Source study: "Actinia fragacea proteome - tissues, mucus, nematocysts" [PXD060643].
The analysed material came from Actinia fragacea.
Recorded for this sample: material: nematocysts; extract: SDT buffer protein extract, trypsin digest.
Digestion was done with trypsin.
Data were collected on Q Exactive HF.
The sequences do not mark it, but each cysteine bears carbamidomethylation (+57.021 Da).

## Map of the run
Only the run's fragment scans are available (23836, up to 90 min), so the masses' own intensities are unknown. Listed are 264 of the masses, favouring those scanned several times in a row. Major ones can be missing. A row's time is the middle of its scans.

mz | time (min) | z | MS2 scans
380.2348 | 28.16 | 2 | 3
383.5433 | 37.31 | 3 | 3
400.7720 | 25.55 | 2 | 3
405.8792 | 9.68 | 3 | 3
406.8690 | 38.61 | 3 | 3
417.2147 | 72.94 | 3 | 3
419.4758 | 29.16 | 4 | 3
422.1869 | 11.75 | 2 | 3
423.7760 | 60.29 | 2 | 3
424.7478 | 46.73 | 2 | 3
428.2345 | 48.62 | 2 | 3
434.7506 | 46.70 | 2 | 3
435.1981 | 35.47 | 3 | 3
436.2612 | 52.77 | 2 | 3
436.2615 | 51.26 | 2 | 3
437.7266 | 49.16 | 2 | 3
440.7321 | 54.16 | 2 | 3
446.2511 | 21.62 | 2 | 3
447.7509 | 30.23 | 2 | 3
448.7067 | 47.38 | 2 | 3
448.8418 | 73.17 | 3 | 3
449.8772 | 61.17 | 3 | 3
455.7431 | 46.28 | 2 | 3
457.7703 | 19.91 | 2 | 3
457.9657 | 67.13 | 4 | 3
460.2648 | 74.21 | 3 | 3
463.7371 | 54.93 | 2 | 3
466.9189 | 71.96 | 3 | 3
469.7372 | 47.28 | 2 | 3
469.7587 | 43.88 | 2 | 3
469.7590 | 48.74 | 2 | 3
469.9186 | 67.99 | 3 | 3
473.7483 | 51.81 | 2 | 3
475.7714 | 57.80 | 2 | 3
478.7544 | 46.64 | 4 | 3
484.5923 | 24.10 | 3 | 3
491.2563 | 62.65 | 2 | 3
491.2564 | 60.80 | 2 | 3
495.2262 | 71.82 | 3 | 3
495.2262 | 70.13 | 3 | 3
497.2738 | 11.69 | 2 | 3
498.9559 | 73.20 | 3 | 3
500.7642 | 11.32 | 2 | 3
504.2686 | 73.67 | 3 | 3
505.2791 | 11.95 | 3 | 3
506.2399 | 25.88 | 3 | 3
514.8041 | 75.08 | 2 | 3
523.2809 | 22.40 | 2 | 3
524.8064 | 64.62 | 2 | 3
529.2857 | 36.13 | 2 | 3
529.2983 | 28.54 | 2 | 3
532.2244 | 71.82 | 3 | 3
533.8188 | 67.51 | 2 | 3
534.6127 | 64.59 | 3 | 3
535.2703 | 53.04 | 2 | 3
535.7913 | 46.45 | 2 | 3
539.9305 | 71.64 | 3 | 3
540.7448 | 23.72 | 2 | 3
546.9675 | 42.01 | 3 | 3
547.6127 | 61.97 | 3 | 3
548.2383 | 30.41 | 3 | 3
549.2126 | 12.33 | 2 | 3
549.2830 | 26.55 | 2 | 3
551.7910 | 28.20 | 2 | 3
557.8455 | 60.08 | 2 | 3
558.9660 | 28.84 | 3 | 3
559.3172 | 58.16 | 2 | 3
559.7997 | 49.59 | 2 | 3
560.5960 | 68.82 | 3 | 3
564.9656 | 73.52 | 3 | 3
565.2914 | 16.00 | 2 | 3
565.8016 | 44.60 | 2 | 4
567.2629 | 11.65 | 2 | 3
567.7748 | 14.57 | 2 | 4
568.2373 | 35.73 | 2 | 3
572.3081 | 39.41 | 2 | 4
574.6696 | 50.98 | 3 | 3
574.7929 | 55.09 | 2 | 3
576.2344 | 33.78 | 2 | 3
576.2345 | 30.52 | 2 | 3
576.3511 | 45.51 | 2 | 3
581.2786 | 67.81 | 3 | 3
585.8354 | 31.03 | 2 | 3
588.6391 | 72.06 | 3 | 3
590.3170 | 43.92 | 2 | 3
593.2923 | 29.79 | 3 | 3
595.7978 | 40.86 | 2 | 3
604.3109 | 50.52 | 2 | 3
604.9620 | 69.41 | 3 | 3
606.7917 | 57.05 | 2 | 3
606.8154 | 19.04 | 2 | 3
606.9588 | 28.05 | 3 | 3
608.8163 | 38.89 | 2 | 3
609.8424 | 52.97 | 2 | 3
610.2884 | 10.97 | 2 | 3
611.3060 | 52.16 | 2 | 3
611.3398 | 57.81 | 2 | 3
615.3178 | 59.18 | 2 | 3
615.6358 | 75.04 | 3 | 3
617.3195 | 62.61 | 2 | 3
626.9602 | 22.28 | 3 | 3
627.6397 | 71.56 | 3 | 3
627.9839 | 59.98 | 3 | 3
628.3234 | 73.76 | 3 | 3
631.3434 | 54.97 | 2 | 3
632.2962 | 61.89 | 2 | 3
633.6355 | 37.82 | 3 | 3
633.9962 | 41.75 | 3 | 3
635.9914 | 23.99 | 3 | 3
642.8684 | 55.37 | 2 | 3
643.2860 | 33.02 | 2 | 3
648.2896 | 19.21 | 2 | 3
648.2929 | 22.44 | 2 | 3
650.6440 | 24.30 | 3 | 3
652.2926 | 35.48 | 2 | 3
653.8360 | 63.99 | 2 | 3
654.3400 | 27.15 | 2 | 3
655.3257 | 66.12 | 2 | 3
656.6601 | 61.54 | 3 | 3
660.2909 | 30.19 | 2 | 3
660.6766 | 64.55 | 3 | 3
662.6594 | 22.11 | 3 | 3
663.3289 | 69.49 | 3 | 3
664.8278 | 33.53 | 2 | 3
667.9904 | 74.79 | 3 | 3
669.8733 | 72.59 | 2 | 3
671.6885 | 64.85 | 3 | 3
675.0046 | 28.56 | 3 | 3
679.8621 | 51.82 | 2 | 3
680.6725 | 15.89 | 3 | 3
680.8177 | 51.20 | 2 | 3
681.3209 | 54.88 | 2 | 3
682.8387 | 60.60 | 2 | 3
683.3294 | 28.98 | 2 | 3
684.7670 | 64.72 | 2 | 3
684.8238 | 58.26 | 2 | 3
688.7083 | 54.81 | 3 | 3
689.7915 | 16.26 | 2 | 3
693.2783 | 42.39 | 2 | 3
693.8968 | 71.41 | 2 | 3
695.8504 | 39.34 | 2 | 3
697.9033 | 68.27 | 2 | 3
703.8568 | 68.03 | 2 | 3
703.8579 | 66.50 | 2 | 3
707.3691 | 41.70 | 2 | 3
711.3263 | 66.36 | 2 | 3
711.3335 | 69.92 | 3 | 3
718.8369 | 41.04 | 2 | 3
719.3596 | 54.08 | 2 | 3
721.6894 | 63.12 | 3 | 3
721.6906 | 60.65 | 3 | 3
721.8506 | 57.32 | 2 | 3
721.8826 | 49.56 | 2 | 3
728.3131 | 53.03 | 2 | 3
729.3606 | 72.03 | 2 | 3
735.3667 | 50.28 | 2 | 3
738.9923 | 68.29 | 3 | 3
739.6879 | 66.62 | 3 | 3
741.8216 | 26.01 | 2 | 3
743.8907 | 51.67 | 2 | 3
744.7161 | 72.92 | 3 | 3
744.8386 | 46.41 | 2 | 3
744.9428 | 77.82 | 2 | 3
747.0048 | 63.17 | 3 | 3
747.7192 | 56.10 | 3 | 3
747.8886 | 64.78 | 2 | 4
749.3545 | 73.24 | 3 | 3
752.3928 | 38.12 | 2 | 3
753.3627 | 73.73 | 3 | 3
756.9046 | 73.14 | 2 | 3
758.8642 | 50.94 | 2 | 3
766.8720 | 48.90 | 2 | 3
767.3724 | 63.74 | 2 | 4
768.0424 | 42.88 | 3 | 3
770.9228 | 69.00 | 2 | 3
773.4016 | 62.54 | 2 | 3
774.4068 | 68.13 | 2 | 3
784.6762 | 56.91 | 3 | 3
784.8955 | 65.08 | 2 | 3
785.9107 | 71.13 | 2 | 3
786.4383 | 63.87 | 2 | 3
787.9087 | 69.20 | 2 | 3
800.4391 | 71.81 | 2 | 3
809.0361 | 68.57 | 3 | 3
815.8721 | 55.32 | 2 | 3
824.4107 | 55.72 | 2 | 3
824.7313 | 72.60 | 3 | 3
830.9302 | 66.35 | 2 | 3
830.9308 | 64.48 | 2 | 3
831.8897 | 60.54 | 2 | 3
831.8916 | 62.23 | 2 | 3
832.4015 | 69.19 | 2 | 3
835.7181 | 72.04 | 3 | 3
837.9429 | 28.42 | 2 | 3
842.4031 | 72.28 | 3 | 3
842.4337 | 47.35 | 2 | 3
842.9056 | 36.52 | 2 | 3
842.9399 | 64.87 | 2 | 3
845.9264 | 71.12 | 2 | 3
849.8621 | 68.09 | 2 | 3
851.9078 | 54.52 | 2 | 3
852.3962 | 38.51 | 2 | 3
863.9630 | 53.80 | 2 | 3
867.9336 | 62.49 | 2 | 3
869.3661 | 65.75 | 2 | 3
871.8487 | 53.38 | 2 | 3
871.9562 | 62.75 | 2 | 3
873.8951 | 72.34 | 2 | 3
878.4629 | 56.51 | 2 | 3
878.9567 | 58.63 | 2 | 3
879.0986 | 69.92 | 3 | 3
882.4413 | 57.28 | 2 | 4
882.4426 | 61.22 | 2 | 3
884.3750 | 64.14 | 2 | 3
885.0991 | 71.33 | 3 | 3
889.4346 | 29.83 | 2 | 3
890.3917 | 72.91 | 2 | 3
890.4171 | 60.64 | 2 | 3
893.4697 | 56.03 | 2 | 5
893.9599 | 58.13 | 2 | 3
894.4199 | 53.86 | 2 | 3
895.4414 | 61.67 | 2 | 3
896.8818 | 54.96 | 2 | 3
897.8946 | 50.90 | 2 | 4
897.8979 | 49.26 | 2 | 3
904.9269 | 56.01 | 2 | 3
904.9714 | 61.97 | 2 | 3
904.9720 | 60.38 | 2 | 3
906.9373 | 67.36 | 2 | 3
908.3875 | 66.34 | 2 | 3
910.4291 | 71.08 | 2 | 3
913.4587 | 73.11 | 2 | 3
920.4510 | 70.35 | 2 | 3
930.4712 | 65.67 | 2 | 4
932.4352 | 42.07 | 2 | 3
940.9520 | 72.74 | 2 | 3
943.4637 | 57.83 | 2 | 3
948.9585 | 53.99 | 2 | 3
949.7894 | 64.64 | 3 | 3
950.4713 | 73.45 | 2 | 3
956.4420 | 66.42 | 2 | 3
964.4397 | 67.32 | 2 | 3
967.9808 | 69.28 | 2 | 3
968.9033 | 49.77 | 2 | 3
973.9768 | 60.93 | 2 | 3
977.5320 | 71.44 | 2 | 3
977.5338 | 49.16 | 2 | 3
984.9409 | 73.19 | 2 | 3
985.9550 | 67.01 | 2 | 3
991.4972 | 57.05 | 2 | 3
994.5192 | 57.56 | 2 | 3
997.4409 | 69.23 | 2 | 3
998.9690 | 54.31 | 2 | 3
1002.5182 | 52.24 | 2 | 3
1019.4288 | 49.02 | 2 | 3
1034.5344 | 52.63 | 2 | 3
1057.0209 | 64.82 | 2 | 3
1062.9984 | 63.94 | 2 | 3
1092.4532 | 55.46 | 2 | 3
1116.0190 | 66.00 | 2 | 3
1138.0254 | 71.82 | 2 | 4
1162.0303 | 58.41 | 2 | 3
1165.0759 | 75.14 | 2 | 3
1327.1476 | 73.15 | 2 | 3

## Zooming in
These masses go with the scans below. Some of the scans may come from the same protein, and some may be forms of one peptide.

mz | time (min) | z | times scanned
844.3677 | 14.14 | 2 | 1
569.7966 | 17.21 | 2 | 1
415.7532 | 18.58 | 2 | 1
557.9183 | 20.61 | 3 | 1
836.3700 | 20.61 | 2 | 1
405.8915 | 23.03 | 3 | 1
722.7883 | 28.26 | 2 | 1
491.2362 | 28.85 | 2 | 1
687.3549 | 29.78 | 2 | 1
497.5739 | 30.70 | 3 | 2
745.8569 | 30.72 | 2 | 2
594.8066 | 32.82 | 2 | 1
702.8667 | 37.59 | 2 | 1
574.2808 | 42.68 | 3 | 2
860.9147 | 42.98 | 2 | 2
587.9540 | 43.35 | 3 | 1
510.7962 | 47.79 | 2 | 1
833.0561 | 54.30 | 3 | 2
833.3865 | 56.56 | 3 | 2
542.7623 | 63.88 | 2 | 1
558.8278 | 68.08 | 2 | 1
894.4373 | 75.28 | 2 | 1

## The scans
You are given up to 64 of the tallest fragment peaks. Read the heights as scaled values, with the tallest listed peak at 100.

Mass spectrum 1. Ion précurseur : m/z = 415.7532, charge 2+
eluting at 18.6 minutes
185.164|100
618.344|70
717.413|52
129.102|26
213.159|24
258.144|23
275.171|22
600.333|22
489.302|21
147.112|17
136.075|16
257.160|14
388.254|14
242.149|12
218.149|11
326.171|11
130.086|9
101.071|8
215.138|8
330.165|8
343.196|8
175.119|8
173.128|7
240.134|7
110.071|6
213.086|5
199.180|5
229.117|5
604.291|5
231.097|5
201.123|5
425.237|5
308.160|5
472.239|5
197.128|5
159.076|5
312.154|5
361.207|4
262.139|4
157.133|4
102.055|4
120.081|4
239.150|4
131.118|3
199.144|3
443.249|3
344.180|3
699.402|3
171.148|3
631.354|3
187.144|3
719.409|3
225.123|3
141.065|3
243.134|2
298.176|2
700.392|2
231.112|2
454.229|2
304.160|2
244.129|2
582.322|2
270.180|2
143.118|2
Interpretation: IVETLQK (95%)
What each peak is:
147.11,y1 +K
275.17,y2 +Q
388.25,y3 +L
489.30,y4 +T
618.34,y5 +E
717.41,y6 +V
213.16,b2 +IV
443.25,b4 +ET
129.10,y1-H2O
130.09,y1-NH3
257.16,y2-H2O
258.14,y2-NH3
600.33,y5-H2O
699.40,y6-H2O
700.39,y6-NH3
425.24,b4-H2O
185.16,a2
187.14,int TL-CO
197.13,int TL-H2O
201.12,int VE-CO
213.09,int ET-H2O
215.14,int TL
229.12,int VE
231.10,int ET
242.15,int LQ
312.15,int VET-H2O
326.17,int ETL-H2O
330.17,int VET
343.20,int TLQ
344.18,int ETL
472.24,int ETLQ
101.07,imm Q
102.06,imm E

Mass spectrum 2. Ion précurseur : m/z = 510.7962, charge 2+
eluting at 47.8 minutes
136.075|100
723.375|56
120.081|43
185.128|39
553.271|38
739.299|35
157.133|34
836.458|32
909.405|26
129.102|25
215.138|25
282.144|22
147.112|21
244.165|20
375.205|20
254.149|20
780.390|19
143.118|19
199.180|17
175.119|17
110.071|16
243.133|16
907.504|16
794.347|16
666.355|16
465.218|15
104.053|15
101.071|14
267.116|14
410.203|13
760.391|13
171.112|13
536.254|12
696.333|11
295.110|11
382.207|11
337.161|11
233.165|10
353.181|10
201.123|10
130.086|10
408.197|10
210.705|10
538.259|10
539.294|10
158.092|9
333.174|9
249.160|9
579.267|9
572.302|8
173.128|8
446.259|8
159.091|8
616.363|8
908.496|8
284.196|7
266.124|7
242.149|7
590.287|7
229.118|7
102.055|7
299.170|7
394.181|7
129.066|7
Interpretation: IALGLGTYGR (99%)
What each peak is:
175.12,y1 +R
553.27,y5
666.36,y6 +L
723.38,y7 +G
836.46,y8 +L
907.50,y9 +A
185.13,b2 +IA
158.09,y1-NH3
157.13,a2
242.15,int ALG
284.20,int LGL
136.08,imm Y

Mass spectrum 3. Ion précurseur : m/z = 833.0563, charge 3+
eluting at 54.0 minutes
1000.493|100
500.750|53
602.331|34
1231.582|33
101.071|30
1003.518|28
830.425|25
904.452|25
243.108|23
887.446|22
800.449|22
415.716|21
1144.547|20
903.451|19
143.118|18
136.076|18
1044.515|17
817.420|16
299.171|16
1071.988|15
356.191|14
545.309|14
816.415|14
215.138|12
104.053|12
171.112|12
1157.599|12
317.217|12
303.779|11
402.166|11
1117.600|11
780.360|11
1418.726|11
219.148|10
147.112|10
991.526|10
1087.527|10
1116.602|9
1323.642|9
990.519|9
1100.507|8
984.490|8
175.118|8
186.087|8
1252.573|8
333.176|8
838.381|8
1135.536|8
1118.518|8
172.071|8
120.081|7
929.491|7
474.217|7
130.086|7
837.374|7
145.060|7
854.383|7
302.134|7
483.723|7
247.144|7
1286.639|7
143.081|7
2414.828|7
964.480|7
Interpretation: GLQGPPGTAGQNGMSGSP[+15.9949]GPMGPMGLK (90%); else GLQGPPGTAGQNGMSGSPGPM[+15.9949]GPMGLK (10%)
Same sequence; the site is what is uncertain.
What each peak is, assuming the first:
147.11,y1 +K
317.22,y3 +GL
545.31,y5 +PM
602.33,y6 +G
830.43,y8 +PM
415.72,y8++
887.45,y9 +G
1000.49,y10 +P[+15.9949]
500.75,y10++
1087.53,y11 +S
1144.55,y12 +G
1231.58,y13 +S
171.11,b2 +GL
299.17,b3 +Q
356.19,b4 +G
964.48,b11
1135.54,b13 +NG
130.09,y1-NH3
1118.52,b13-NH3
143.12,a2
145.06,int SG
172.07,int NG
186.09,int QG
243.11,int QN
101.07,imm Q
104.05,imm M

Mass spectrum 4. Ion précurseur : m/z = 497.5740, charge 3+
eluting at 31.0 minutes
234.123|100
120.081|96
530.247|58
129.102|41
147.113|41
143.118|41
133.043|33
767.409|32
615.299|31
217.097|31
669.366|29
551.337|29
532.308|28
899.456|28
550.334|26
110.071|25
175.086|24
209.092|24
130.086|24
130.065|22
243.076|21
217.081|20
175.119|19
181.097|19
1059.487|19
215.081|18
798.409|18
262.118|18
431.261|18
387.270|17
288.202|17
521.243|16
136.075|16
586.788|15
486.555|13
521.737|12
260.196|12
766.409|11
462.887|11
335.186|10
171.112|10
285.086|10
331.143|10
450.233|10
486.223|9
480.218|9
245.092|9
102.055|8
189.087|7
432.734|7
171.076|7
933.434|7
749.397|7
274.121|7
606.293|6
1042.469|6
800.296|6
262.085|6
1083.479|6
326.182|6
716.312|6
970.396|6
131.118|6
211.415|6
Interpretation: NFGLCTEHTGNLK (99%)
What each peak is:
147.11,y1 +K
260.20,y2 +L
431.26,y4 +GN
532.31,y5 +T
669.37,y6 +H
335.19,y6++
798.41,y7 +E
899.46,y8 +T
450.23,y8++
1059.49,y9 +C
530.25,y9++
586.79,y10++ +L
615.30,y11++ +G
262.12,b2 +NF
129.10,y1-H2O
130.09,y1-NH3
326.18,y6-H2O++
1042.47,y9-NH3
521.24,y9-H2O++
521.74,y9-NH3++
606.29,y11-H2O++
245.09,b2-NH3
234.12,a2
143.12,int GL-CO
171.11,int GL
262.09,int CT
274.12,int LC
331.14,int GLC
102.06,imm E
110.07,imm H
120.08,imm F
133.04,imm C(cam)

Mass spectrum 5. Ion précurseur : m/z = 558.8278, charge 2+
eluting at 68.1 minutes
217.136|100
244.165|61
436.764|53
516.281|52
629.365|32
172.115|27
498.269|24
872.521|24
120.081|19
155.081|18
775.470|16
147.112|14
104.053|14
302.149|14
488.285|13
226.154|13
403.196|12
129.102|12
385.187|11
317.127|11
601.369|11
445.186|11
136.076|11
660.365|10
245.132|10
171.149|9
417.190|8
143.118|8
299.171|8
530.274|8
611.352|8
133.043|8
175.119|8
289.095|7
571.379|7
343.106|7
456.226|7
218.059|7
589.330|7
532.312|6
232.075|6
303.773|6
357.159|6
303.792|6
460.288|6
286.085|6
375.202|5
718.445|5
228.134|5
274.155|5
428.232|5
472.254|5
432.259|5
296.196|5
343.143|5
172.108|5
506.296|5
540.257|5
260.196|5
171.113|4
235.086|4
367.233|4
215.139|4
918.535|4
Interpretation: MIPGFTLIPK (99%)
What each peak is:
147.11,y1 +K
244.17,y2 +P
571.38,y5 +TLI
718.45,y6 +F
775.47,y7 +G
872.52,y8 +P
436.76,y8++
245.13,b2 +MI
129.10,y1-H2O
226.15,y2-H2O
217.14,a2
302.15,int PGF
403.20,int PGFT
516.28,int PGFTL
629.37,int PGFTLI
104.05,imm M
120.08,imm F

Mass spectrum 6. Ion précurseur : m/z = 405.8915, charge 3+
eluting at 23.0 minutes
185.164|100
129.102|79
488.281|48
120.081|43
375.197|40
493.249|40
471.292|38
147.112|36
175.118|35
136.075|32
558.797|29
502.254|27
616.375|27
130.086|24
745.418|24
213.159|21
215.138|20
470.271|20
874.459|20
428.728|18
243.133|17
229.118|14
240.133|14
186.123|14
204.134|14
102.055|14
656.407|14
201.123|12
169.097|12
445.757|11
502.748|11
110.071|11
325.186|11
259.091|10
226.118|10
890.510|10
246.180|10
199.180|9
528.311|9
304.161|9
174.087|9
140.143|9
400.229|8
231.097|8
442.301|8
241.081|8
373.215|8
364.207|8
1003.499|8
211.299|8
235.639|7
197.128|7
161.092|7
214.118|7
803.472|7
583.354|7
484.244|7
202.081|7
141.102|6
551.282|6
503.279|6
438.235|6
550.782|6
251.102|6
Interpretation: VLEEEKLAER (99%)
What each peak is:
175.12,y1 +R
304.16,y2 +E
375.20,y3 +A
488.28,y4 +L
616.38,y5 +K
745.42,y6 +E
373.22,y6++
874.46,y7 +E
1003.50,y8 +E
502.25,y8++
558.80,y9++ +L
213.16,b2 +VL
470.27,y4-H2O
235.64,y4-H2O++
364.21,y6-H2O++
428.73,y7-H2O++
493.25,y8-H2O++
185.16,a2
215.14,int LE-CO
231.10,int EE-CO
241.08,int EE-H2O
243.13,int LE
259.09,int EE
102.06,imm E

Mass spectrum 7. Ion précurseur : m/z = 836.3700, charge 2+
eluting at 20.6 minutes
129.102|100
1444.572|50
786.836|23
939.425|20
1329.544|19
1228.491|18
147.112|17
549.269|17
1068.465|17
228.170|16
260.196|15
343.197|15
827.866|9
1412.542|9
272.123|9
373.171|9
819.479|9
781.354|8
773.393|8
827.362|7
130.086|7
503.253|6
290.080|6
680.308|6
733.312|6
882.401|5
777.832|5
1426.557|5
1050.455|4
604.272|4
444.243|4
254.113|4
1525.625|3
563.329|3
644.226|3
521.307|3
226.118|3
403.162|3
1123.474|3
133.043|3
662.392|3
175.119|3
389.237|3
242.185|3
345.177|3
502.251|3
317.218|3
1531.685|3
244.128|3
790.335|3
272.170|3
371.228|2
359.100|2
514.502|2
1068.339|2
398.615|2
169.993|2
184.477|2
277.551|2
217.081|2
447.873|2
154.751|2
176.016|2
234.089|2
Interpretation: VKDTCEGTTMCEIK (99%)
What each peak is:
147.11,y1 +K
260.20,y2 +I
389.24,y3 +E
549.27,y4 +C
680.31,y5 +M
781.35,y6 +T
882.40,y7 +T
939.43,y8 +G
1068.47,y9 +E
1228.49,y10 +C
1329.54,y11 +T
1444.57,y12 +D
786.84,y13++ +K
228.17,b2 +VK
343.20,b3 +D
444.24,b4 +T
604.27,b5 +C
733.31,b6 +E
790.34,b7 +G
1123.47,b10 +TTM
1412.54,b12 +CE
1525.63,b13 +I
129.10,y1-H2O
130.09,y1-NH3
242.19,y2-H2O
371.23,y3-H2O
1050.46,y9-H2O
1426.56,y12-H2O
777.83,y13-H2O++
827.36,precursor-H2O++
217.08,int DT
244.13,int KD
290.08,int CE
345.18,int KDT
403.16,int CEI
133.04,imm C(cam)
827.87,precursor-H2O++ isotope

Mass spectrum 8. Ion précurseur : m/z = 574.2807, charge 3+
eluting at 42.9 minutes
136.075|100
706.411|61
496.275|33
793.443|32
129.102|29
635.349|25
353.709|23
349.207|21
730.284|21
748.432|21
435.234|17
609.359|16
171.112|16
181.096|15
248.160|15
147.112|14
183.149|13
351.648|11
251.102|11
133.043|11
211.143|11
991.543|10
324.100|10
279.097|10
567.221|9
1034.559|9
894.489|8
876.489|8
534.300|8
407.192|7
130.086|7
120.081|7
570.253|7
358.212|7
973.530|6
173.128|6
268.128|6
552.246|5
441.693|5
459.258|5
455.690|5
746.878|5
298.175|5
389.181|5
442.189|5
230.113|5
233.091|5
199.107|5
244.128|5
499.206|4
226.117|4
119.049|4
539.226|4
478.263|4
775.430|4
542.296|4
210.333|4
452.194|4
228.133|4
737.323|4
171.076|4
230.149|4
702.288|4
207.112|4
Interpretation: YDKYCPTSPLFTTK (99%)
What each peak is:
147.11,y1 +K
248.16,y2 +T
349.21,y3 +T
496.28,y4 +F
609.36,y5 +L
706.41,y6 +P
353.71,y6++
793.44,y7 +S
894.49,y8 +T
991.54,y9 +P
279.10,b2 +YD
407.19,b3 +K
570.25,b4 +Y
730.28,b5 +C
129.10,y1-H2O
130.09,y1-NH3
230.15,y2-H2O
478.26,y4-H2O
775.43,y7-H2O
973.53,y9-H2O
389.18,b3-H2O
552.25,b4-H2O
455.69,b7-H2O++
499.21,b8-H2O++
251.10,a2
702.29,a5
171.11,int PT-CO
181.10,int PT-H2O
183.15,int PL-CO
199.11,int PT
211.14,int PL
244.13,int DK
298.18,int SPL
324.10,int YC
358.21,int PLF
452.19,int KYC
459.26,int PLFT
567.22,int DKYC
120.08,imm F
133.04,imm C(cam)
136.08,imm Y

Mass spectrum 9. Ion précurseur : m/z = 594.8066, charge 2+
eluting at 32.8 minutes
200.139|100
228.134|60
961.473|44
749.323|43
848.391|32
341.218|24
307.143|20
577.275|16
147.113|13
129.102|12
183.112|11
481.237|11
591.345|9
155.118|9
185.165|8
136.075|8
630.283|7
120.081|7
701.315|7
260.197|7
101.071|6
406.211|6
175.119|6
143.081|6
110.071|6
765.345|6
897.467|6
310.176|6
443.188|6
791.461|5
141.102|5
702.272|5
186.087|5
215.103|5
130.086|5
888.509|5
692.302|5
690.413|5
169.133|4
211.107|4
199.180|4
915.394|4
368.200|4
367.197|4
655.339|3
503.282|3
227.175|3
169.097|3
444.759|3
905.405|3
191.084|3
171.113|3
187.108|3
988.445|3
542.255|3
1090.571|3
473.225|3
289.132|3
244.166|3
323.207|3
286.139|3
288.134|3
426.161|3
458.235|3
Interpretation: NILVGDGNVCK (99%)
What each peak is:
147.11,y1 +K
307.14,y2 +C
406.21,y3 +V
577.28,y5 +GN
692.30,y6 +D
749.32,y7 +G
848.39,y8 +V
961.47,y9 +L
481.24,y9++
228.13,b2 +NI
341.22,b3 +L
129.10,y1-H2O
130.09,y1-NH3
289.13,y2-H2O
211.11,b2-NH3
323.21,b3-H2O
200.14,a2
199.18,int IL-CO
227.18,int IL

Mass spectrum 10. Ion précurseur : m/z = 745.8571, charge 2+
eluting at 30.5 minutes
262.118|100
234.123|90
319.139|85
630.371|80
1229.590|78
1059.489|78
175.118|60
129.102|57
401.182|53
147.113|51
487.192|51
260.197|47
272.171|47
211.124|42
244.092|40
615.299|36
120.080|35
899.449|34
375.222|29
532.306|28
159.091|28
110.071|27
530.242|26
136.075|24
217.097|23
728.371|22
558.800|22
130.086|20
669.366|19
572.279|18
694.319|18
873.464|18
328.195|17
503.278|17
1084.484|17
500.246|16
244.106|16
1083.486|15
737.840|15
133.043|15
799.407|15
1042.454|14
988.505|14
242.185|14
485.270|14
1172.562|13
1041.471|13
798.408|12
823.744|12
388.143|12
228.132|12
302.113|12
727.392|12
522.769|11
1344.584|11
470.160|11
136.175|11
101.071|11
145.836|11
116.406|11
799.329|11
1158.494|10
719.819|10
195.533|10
The same neutral mass as scan 4, in a different charge state and at about the same time. The peaks in common include that scan's y2, y5, y6, y7, y8, y9, y9++ and y11++.
Interpretation: NFGLCTEHTGNLK (99%)
What each peak is:
147.11,y1 +K
260.20,y2 +L
532.31,y5 +TGN
669.37,y6 +H
798.41,y7 +E
899.45,y8 +T
1059.49,y9 +C
530.24,y9++
1172.56,y10 +L
1229.59,y11 +G
615.30,y11++
262.12,b2 +NF
319.14,b3 +G
1344.58,b12
129.10,y1-H2O
130.09,y1-NH3
242.19,y2-H2O
1041.47,y9-H2O
244.11,b2-H2O
302.11,b3-NH3
234.12,a2
228.13,int NL
110.07,imm H
120.08,imm F
133.04,imm C(cam)

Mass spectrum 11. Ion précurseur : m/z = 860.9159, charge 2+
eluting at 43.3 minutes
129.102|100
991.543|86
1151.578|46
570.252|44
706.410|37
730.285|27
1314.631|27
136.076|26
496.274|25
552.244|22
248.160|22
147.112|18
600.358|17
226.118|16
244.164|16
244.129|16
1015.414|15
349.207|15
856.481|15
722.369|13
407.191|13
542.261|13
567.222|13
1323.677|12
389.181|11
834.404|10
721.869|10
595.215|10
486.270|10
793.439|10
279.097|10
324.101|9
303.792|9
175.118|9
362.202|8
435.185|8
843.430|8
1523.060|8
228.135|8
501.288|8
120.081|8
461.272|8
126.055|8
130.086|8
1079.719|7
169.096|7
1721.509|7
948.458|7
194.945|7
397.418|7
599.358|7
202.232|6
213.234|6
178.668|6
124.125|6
The same neutral mass as scan 8, at another charge and at about the same time. Shared peaks include scan 8's b5, y1, y2, y3, y4, y6, y7 and y9.
Interpretation: YDKYCPTSPLFTTK (99%)
What each peak is:
147.11,y1 +K
248.16,y2 +T
349.21,y3 +T
496.27,y4 +F
706.41,y6 +PL
793.44,y7 +S
991.54,y9 +PT
1151.58,y10 +C
1314.63,y11 +Y
721.87,y12++ +K
279.10,b2 +YD
407.19,b3 +K
570.25,b4 +Y
730.29,b5 +C
1015.41,b8 +PTS
129.10,y1-H2O
130.09,y1-NH3
389.18,b3-H2O
552.24,b4-H2O
542.26,a4
244.13,int DK
324.10,int YC
567.22,int DKYC
120.08,imm F
136.08,imm Y
722.37,y12++ isotope

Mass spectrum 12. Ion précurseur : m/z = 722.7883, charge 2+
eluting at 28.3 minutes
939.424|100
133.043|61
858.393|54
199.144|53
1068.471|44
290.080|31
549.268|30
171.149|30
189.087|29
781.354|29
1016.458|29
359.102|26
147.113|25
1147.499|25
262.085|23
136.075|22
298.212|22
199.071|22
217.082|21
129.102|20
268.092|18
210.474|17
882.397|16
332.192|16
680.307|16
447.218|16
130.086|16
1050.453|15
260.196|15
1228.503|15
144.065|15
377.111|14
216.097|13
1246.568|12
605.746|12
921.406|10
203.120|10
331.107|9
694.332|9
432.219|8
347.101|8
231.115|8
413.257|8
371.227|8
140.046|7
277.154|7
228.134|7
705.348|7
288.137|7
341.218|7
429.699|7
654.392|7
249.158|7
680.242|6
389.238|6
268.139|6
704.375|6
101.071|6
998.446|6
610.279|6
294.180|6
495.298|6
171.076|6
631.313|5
Compared with scan 7, the neutral mass is about 227.16 Da lighter. Shared peaks include scan 7's y3, y4, y5, y6, y7, y8, y9 and y10. Moved by the same mass: scan 7's b4 to 217.08 (b2 here), b5 to 377.11 (b3 here).
Interpretation: DTCEGTTMCEIK (99%)
What each peak is:
147.11,y1 +K
260.20,y2 +I
389.24,y3 +E
549.27,y4 +C
680.31,y5 +M
781.35,y6 +T
882.40,y7 +T
939.42,y8 +G
1068.47,y9 +E
1228.50,y10 +C
217.08,b2 +DT
377.11,b3 +C
129.10,y1-H2O
130.09,y1-NH3
371.23,y3-H2O
921.41,y8-H2O
1050.45,y9-H2O
605.75,y10-H2O++
199.07,b2-H2O
359.10,b3-H2O
189.09,a2
262.09,int TC
290.08,int CE
347.10,int CEG
133.04,imm C(cam)

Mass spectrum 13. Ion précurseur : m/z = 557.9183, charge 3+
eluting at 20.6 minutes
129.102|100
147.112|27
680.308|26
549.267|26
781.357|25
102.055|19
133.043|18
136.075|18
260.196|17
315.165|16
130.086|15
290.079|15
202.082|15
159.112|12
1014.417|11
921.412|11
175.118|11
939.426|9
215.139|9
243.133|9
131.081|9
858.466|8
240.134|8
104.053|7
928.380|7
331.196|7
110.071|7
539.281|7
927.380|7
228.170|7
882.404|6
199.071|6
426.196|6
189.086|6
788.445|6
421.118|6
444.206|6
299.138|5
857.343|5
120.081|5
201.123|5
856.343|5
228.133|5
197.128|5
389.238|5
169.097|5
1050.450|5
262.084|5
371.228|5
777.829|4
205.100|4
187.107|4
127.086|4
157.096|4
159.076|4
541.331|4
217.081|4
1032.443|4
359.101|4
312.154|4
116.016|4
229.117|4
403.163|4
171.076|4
Same neutral mass as scan 7, at another charge and at about the same time. Shared peaks include scan 7's y1, y2, y3, y4, y5, y6, y7 and y8.
Interpretation: VKDTCEGTTMCEIK (99%)
What each peak is:
147.11,y1 +K
260.20,y2 +I
389.24,y3 +E
549.27,y4 +C
680.31,y5 +M
781.36,y6 +T
882.40,y7 +T
939.43,y8 +G
228.17,b2 +VK
129.10,y1-H2O
130.09,y1-NH3
371.23,y3-H2O
921.41,y8-H2O
1050.45,y9-H2O
777.83,y13-H2O++
403.16,int CEI
421.12,int MCE
102.06,imm E
104.05,imm M
133.04,imm C(cam)

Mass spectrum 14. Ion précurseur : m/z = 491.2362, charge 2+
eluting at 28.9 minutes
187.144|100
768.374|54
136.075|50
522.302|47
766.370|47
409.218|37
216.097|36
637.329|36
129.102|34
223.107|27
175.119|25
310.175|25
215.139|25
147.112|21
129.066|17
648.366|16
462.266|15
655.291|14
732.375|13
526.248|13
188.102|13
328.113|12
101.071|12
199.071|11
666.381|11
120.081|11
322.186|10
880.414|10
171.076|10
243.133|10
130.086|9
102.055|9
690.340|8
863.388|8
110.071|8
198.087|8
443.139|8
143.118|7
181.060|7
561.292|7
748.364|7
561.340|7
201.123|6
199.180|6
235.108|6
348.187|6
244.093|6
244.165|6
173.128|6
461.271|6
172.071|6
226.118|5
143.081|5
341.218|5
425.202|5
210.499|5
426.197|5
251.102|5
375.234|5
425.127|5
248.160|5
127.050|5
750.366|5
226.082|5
Interpretation: TNEDLSFR (99%)
What each peak is:
175.12,y1 +R
322.19,y2 +F
409.22,y3 +S
522.30,y4 +L
637.33,y5 +D
766.37,y6 +E
880.41,y7 +N
216.10,b2 +TN
748.36,y6-H2O
863.39,y7-NH3
198.09,b2-H2O
199.07,b2-NH3
328.11,b3-NH3
443.14,b4-NH3
188.10,a2
102.06,imm E
120.08,imm F

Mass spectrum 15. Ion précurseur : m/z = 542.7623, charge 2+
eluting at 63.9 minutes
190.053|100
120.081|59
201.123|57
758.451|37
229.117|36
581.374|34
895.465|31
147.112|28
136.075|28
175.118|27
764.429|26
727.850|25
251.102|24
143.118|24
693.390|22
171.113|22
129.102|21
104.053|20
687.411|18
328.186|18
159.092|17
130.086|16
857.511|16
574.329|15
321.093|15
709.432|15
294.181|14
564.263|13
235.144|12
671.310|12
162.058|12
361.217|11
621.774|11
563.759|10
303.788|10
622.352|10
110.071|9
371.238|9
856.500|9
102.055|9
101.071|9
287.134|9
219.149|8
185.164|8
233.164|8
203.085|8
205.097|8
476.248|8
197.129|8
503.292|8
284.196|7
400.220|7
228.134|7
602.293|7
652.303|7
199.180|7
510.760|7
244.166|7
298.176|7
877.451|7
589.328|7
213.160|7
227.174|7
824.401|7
Interpretation: [+42.0106]-M[+15.9949]MAATNLFK (98%)
What each peak is:
147.11,y1 +K
294.18,y2 +F
622.35,y5 +TNL
693.39,y6 +A
764.43,y7 +A
895.47,y8 +M
190.05,b1 +[+42.0106]-M[+15.9949]
321.09,b2 +M
129.10,y1-H2O
130.09,y1-NH3
877.45,y8-H2O
162.06,a1
510.76,precursor-CH4SO++
287.13,int ATN
400.22,int ATNL
476.25,int TNLF
104.05,imm M
120.08,imm F

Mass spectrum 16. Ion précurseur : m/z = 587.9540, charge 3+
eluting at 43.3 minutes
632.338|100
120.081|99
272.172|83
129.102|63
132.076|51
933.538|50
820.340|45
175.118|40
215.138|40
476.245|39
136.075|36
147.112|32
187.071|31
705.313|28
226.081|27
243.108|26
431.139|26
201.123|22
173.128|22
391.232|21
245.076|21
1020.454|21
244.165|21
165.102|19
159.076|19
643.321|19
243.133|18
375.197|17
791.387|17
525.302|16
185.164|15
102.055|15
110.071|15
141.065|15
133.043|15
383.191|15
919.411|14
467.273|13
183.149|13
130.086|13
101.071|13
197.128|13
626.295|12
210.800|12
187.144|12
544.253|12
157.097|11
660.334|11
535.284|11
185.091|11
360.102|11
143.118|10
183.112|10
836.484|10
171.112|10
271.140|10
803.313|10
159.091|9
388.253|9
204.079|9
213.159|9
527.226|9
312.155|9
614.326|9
Interpretation: VGNLCVVTVDNDTAER (99%)
What each peak is:
175.12,y1 +R
375.20,y3 +AE
476.25,y4 +T
705.31,y6 +ND
820.34,y7 +D
919.41,y8 +V
1020.45,y9 +T
157.10,b2 +VG
271.14,b3 +N
544.25,b5 +LC
643.32,b6 +V
803.31,y7-NH3
527.23,b5-NH3
626.30,b6-NH3
129.10,a2
102.06,imm E
133.04,imm C(cam)

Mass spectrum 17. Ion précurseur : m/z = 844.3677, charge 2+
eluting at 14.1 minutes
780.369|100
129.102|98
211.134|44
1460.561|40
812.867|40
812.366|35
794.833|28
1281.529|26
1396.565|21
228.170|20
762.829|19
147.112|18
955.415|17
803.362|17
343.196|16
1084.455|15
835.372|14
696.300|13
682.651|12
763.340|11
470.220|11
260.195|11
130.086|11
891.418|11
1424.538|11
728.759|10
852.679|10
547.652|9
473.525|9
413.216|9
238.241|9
Against scan 13, this peptide measures about 15.99 Da heavier. Recurring here: scan 13's b2, y1 and y2. Moved by the same mass: scan 13's y5 to 696.30, y8 to 955.42.
Interpretation: VKDTCEGTTM[+15.9949]CEIK (99%)
What each peak is:
147.11,y1 +K
260.20,y2 +I
696.30,y5 +M[+15.9949]CE
955.42,y8 +GTT
1084.46,y9 +E
1460.56,y12 +DTC
794.83,y13++ +K
228.17,b2 +VK
343.20,b3 +D
129.10,y1-H2O
130.09,y1-NH3
891.42,y8-CH4SO
1281.53,y11-CH4SO
1396.57,y12-CH4SO
762.83,y13-CH4SO++
812.37,precursor-CH4SO++
812.87,precursor-CH4SO++ isotope

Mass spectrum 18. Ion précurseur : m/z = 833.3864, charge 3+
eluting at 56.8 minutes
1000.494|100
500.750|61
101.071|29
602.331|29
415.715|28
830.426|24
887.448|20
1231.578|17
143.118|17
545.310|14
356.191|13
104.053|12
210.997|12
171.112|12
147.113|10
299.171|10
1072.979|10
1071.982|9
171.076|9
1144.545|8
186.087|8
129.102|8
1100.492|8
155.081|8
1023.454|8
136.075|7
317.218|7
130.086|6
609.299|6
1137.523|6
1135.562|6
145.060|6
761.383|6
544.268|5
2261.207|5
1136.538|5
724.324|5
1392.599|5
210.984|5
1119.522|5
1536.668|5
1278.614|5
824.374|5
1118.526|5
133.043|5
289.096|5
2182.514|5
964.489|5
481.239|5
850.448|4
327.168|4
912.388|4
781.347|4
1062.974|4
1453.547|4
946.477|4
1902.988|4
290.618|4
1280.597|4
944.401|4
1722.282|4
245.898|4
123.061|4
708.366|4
Compared with scan 3, the neutral mass is about 0.99 Da heavier. The peaks in common include scan 3's y6, y8, y8++, y9, y10, y10++, y12 and y13. Shifted by that mass: scan 3's b13 to 1136.54.
Interpretation: GLQGPPGTAGQN[+0.9840]GMSGSP[+15.9949]GPMGPMGLK (99%)
What each peak is:
147.11,y1 +K
317.22,y3 +GL
545.31,y5 +PM
602.33,y6 +G
830.43,y8 +PM
415.72,y8++
887.45,y9 +G
1000.49,y10 +P[+15.9949]
500.75,y10++
544.27,y11++ +S
1144.55,y12 +G
1231.58,y13 +S
1023.45,y22++
1071.98,y23++ +P
1100.49,y24++ +G
171.11,b2 +GL
299.17,b3 +Q
356.19,b4 +G
708.37,b8
964.49,b11 +AGQ
1136.54,b13 +N[+0.9840]G
129.10,y1-H2O
130.09,y1-NH3
1062.97,y23-H2O++
946.48,b11-H2O
1118.53,b13-H2O
143.12,a2
145.06,int SG
155.08,int GP
171.08,int P[+15.9949]G
186.09,int QG
327.17,int PGTA
481.24,int PPGTAG
101.07,imm Q
104.05,imm M
1119.52,b13-H2O isotope

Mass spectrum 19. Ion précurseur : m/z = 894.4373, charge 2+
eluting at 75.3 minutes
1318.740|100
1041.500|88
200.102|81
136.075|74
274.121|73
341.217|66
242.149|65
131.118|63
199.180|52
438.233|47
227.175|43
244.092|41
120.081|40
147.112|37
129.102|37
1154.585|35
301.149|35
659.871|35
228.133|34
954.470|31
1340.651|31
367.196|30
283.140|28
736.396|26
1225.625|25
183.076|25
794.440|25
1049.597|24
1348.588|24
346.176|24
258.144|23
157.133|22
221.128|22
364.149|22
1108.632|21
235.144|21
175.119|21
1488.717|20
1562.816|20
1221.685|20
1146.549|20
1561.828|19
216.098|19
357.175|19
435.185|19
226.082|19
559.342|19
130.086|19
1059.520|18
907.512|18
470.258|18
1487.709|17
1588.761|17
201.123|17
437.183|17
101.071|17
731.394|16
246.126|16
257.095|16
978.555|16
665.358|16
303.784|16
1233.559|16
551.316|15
Interpretation: LQVVDNTDGDWWLAR (90%)
What each peak is:
175.12,y1 +R
731.39,y5
1233.56,y10
1348.59,y11 +D
242.15,b2 +LQ
341.22,b3 +V
101.07,imm Q

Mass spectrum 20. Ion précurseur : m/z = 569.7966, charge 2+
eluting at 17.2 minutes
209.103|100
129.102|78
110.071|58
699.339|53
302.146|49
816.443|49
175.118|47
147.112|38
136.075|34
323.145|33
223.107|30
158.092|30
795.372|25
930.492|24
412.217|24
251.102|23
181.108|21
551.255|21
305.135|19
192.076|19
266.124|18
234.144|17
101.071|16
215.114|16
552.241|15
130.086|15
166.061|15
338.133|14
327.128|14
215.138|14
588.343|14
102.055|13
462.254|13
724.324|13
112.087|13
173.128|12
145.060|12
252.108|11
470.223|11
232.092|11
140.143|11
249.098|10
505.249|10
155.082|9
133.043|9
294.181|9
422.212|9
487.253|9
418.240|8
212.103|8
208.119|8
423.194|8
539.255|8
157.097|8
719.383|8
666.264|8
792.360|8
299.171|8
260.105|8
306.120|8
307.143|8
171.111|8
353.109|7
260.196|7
Interpretation: AHNPTGVDLSK (99%)
What each peak is:
147.11,y1 +K
234.14,y2 +S
462.25,y4 +DL
816.44,y8
930.49,y9 +N
209.10,b2 +AH
323.15,b3 +N
792.36,b8
129.10,y1-H2O
130.09,y1-NH3
305.14,b3-H2O
306.12,b3-NH3
181.11,a2
470.22,int PTGVD
110.07,imm H

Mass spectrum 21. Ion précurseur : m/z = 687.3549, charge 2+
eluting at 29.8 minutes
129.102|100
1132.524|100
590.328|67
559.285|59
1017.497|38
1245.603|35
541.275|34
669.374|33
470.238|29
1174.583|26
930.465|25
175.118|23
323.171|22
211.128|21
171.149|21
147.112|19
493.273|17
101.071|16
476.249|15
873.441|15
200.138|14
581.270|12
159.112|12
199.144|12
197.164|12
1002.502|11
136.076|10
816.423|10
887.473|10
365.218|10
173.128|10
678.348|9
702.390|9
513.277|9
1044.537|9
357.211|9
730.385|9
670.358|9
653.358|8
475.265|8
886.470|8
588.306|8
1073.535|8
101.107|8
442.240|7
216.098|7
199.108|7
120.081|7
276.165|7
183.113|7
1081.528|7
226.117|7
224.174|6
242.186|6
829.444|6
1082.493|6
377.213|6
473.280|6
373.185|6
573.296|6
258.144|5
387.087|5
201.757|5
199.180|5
Interpretation: KLDSGGYYITTR (99%)
What each peak is:
175.12,y1 +R
276.17,y2 +T
377.21,y3 +T
653.36,y5 +YI
816.42,y6 +Y
873.44,y7 +G
930.47,y8 +G
1017.50,y9 +S
1132.52,y10 +D
1245.60,y11 +L
242.19,b2 +KL
357.21,b3 +D
224.17,b2-H2O
101.11,a1
678.35,precursor-H2O++
136.08,imm Y

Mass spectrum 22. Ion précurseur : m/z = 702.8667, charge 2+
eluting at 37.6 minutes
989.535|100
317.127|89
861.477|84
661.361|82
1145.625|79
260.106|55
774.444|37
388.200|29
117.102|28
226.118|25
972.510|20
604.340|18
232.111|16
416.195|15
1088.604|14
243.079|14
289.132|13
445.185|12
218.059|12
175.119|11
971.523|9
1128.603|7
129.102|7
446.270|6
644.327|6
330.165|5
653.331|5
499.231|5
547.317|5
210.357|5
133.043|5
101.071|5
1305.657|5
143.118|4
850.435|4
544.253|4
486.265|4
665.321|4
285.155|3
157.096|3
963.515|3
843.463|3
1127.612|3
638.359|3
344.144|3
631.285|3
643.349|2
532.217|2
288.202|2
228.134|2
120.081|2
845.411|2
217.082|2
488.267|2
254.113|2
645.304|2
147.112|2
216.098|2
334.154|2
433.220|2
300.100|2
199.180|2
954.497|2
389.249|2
Interpretation: VCGVQSLGGTGTLR (99%)
What each peak is:
175.12,y1 +R
288.20,y2 +L
389.25,y3 +T
446.27,y4 +G
547.32,y5 +T
604.34,y6 +G
661.36,y7 +G
774.44,y8 +L
861.48,y9 +S
989.54,y10 +Q
1088.60,y11 +V
1145.63,y12 +G
1305.66,y13 +C
653.33,y13++
260.11,b2 +VC
317.13,b3 +G
416.20,b4 +V
544.25,b5 +Q
631.29,b6 +S
643.35,y7-H2O
843.46,y9-H2O
971.52,y10-H2O
972.51,y10-NH3
486.27,y10-H2O++
1127.61,y12-H2O
1128.60,y12-NH3
232.11,a2
289.13,a3
388.20,a4
129.10,int GV-CO
157.10,int GV
216.10,int QS
218.06,int CG
228.13,int VQ
285.16,int GVQ
445.19,int CGVQ
101.07,imm Q
133.04,imm C(cam)

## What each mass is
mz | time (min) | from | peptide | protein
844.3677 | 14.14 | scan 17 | VKDTCEGTTM[+15.9949]CEIK | Complement C1q subcomponent subunit B-like isoform X1 (A0A6P8IDG2)
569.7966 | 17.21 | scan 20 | AHNPTGVDLSK | Aspartate aminotransferase (A0A6P8HQA5)
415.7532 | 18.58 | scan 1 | IVETLQK | Ornithine aminotransferase (A0A6P8IRH7)
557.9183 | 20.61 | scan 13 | VKDTCEGTTMCEIK | Complement C1q subcomponent subunit B-like isoform X1 (A0A6P8IDG2)
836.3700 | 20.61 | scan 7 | VKDTCEGTTMCEIK | Complement C1q subcomponent subunit B-like isoform X1 (A0A6P8IDG2)
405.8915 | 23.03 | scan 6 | VLEEEKLAER | Ornithine aminotransferase (A0A6P8IRH7)
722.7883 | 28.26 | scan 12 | DTCEGTTMCEIK | Complement C1q subcomponent subunit B-like isoform X1 (A0A6P8IDG2)
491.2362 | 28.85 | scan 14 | TNEDLSFR | Tyrosine-protein kinase (A0A6P8HPA2)
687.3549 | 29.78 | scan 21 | KLDSGGYYITTR | Tyrosine-protein kinase (A0A6P8HPA2)
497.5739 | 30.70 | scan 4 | NFGLCTEHTGNLK | Complement C1q subcomponent subunit B-like isoform X1 (A0A6P8IDG2)
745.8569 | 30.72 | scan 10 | NFGLCTEHTGNLK | Complement C1q subcomponent subunit B-like isoform X1 (A0A6P8IDG2)
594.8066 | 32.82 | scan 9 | NILVGDGNVCK | Tyrosine-protein kinase (A0A6P8HPA2)
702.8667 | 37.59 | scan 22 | VCGVQSLGGTGTLR | Aspartate aminotransferase (A0A6P8HQA5)
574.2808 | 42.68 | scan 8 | YDKYCPTSPLFTTK | Complement C1q subcomponent subunit B-like isoform X1 (A0A6P8IDG2)
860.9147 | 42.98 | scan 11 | YDKYCPTSPLFTTK | Complement C1q subcomponent subunit B-like isoform X1 (A0A6P8IDG2)
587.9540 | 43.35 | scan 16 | VGNLCVVTVDNDTAER | Aspartate aminotransferase (A0A6P8HQA5)
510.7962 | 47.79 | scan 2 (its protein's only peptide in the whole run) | IALGLGTYGR | Chitinase-3-like protein 1 (A0A6P8H3L0) (rests on one peptide)
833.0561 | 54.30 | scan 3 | GLQGPPGTAGQNGMSGSP[+15.9949]GPMGPMGLK (site uncertain) | Complement C1q subcomponent subunit B-like isoform X1 (A0A6P8IDG2)
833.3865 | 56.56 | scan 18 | GLQGPPGTAGQN[+0.9840]GMSGSP[+15.9949]GPMGPMGLK | Complement C1q subcomponent subunit B-like isoform X1 (A0A6P8IDG2)
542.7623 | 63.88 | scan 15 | [+42.0106]-M[+15.9949]MAATNLFK | Aspartate aminotransferase (A0A6P8HQA5)
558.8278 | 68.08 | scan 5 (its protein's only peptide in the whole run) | MIPGFTLIPK | Thromboxane-A synthase-like (A0A6P8H4K1) (rests on one peptide)
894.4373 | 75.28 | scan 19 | LQVVDNTDGDWWLAR | Tyrosine-protein kinase (A0A6P8HPA2)

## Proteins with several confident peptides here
- Scans 1 and 6: 2 peptides of Ornithine aminotransferase (LOC116303457, A0A6P8IRH7, Actinia tenebrosa). These scans cover residues 90-96 and 332-341 of its 433 residues.
- Scans 3, 4, 7, 8, 10, 11, 12, 13, 17 and 18: 5 peptides of Complement C1q subcomponent subunit B-like isoform X1 (LOC116299674, A0A6P8IDG2, Actinia tenebrosa). These scans cover residues 49-75 and 177-217 of its 263 residues.
- Scans 9, 14, 19 and 21: 4 peptides of Tyrosine-protein kinase (LOC116293579, A0A6P8HPA2, Actinia tenebrosa). These scans cover residues 92-99, 104-118, 197-208 and 386-396 of its 527 residues.
- Scans 15, 16, 20 and 22: 4 peptides of Aspartate aminotransferase (LOC116291719, A0A6P8HQA5, Actinia tenebrosa). These scans cover residues 1-9, 105-118, 193-203 and 268-283 of its 413 residues.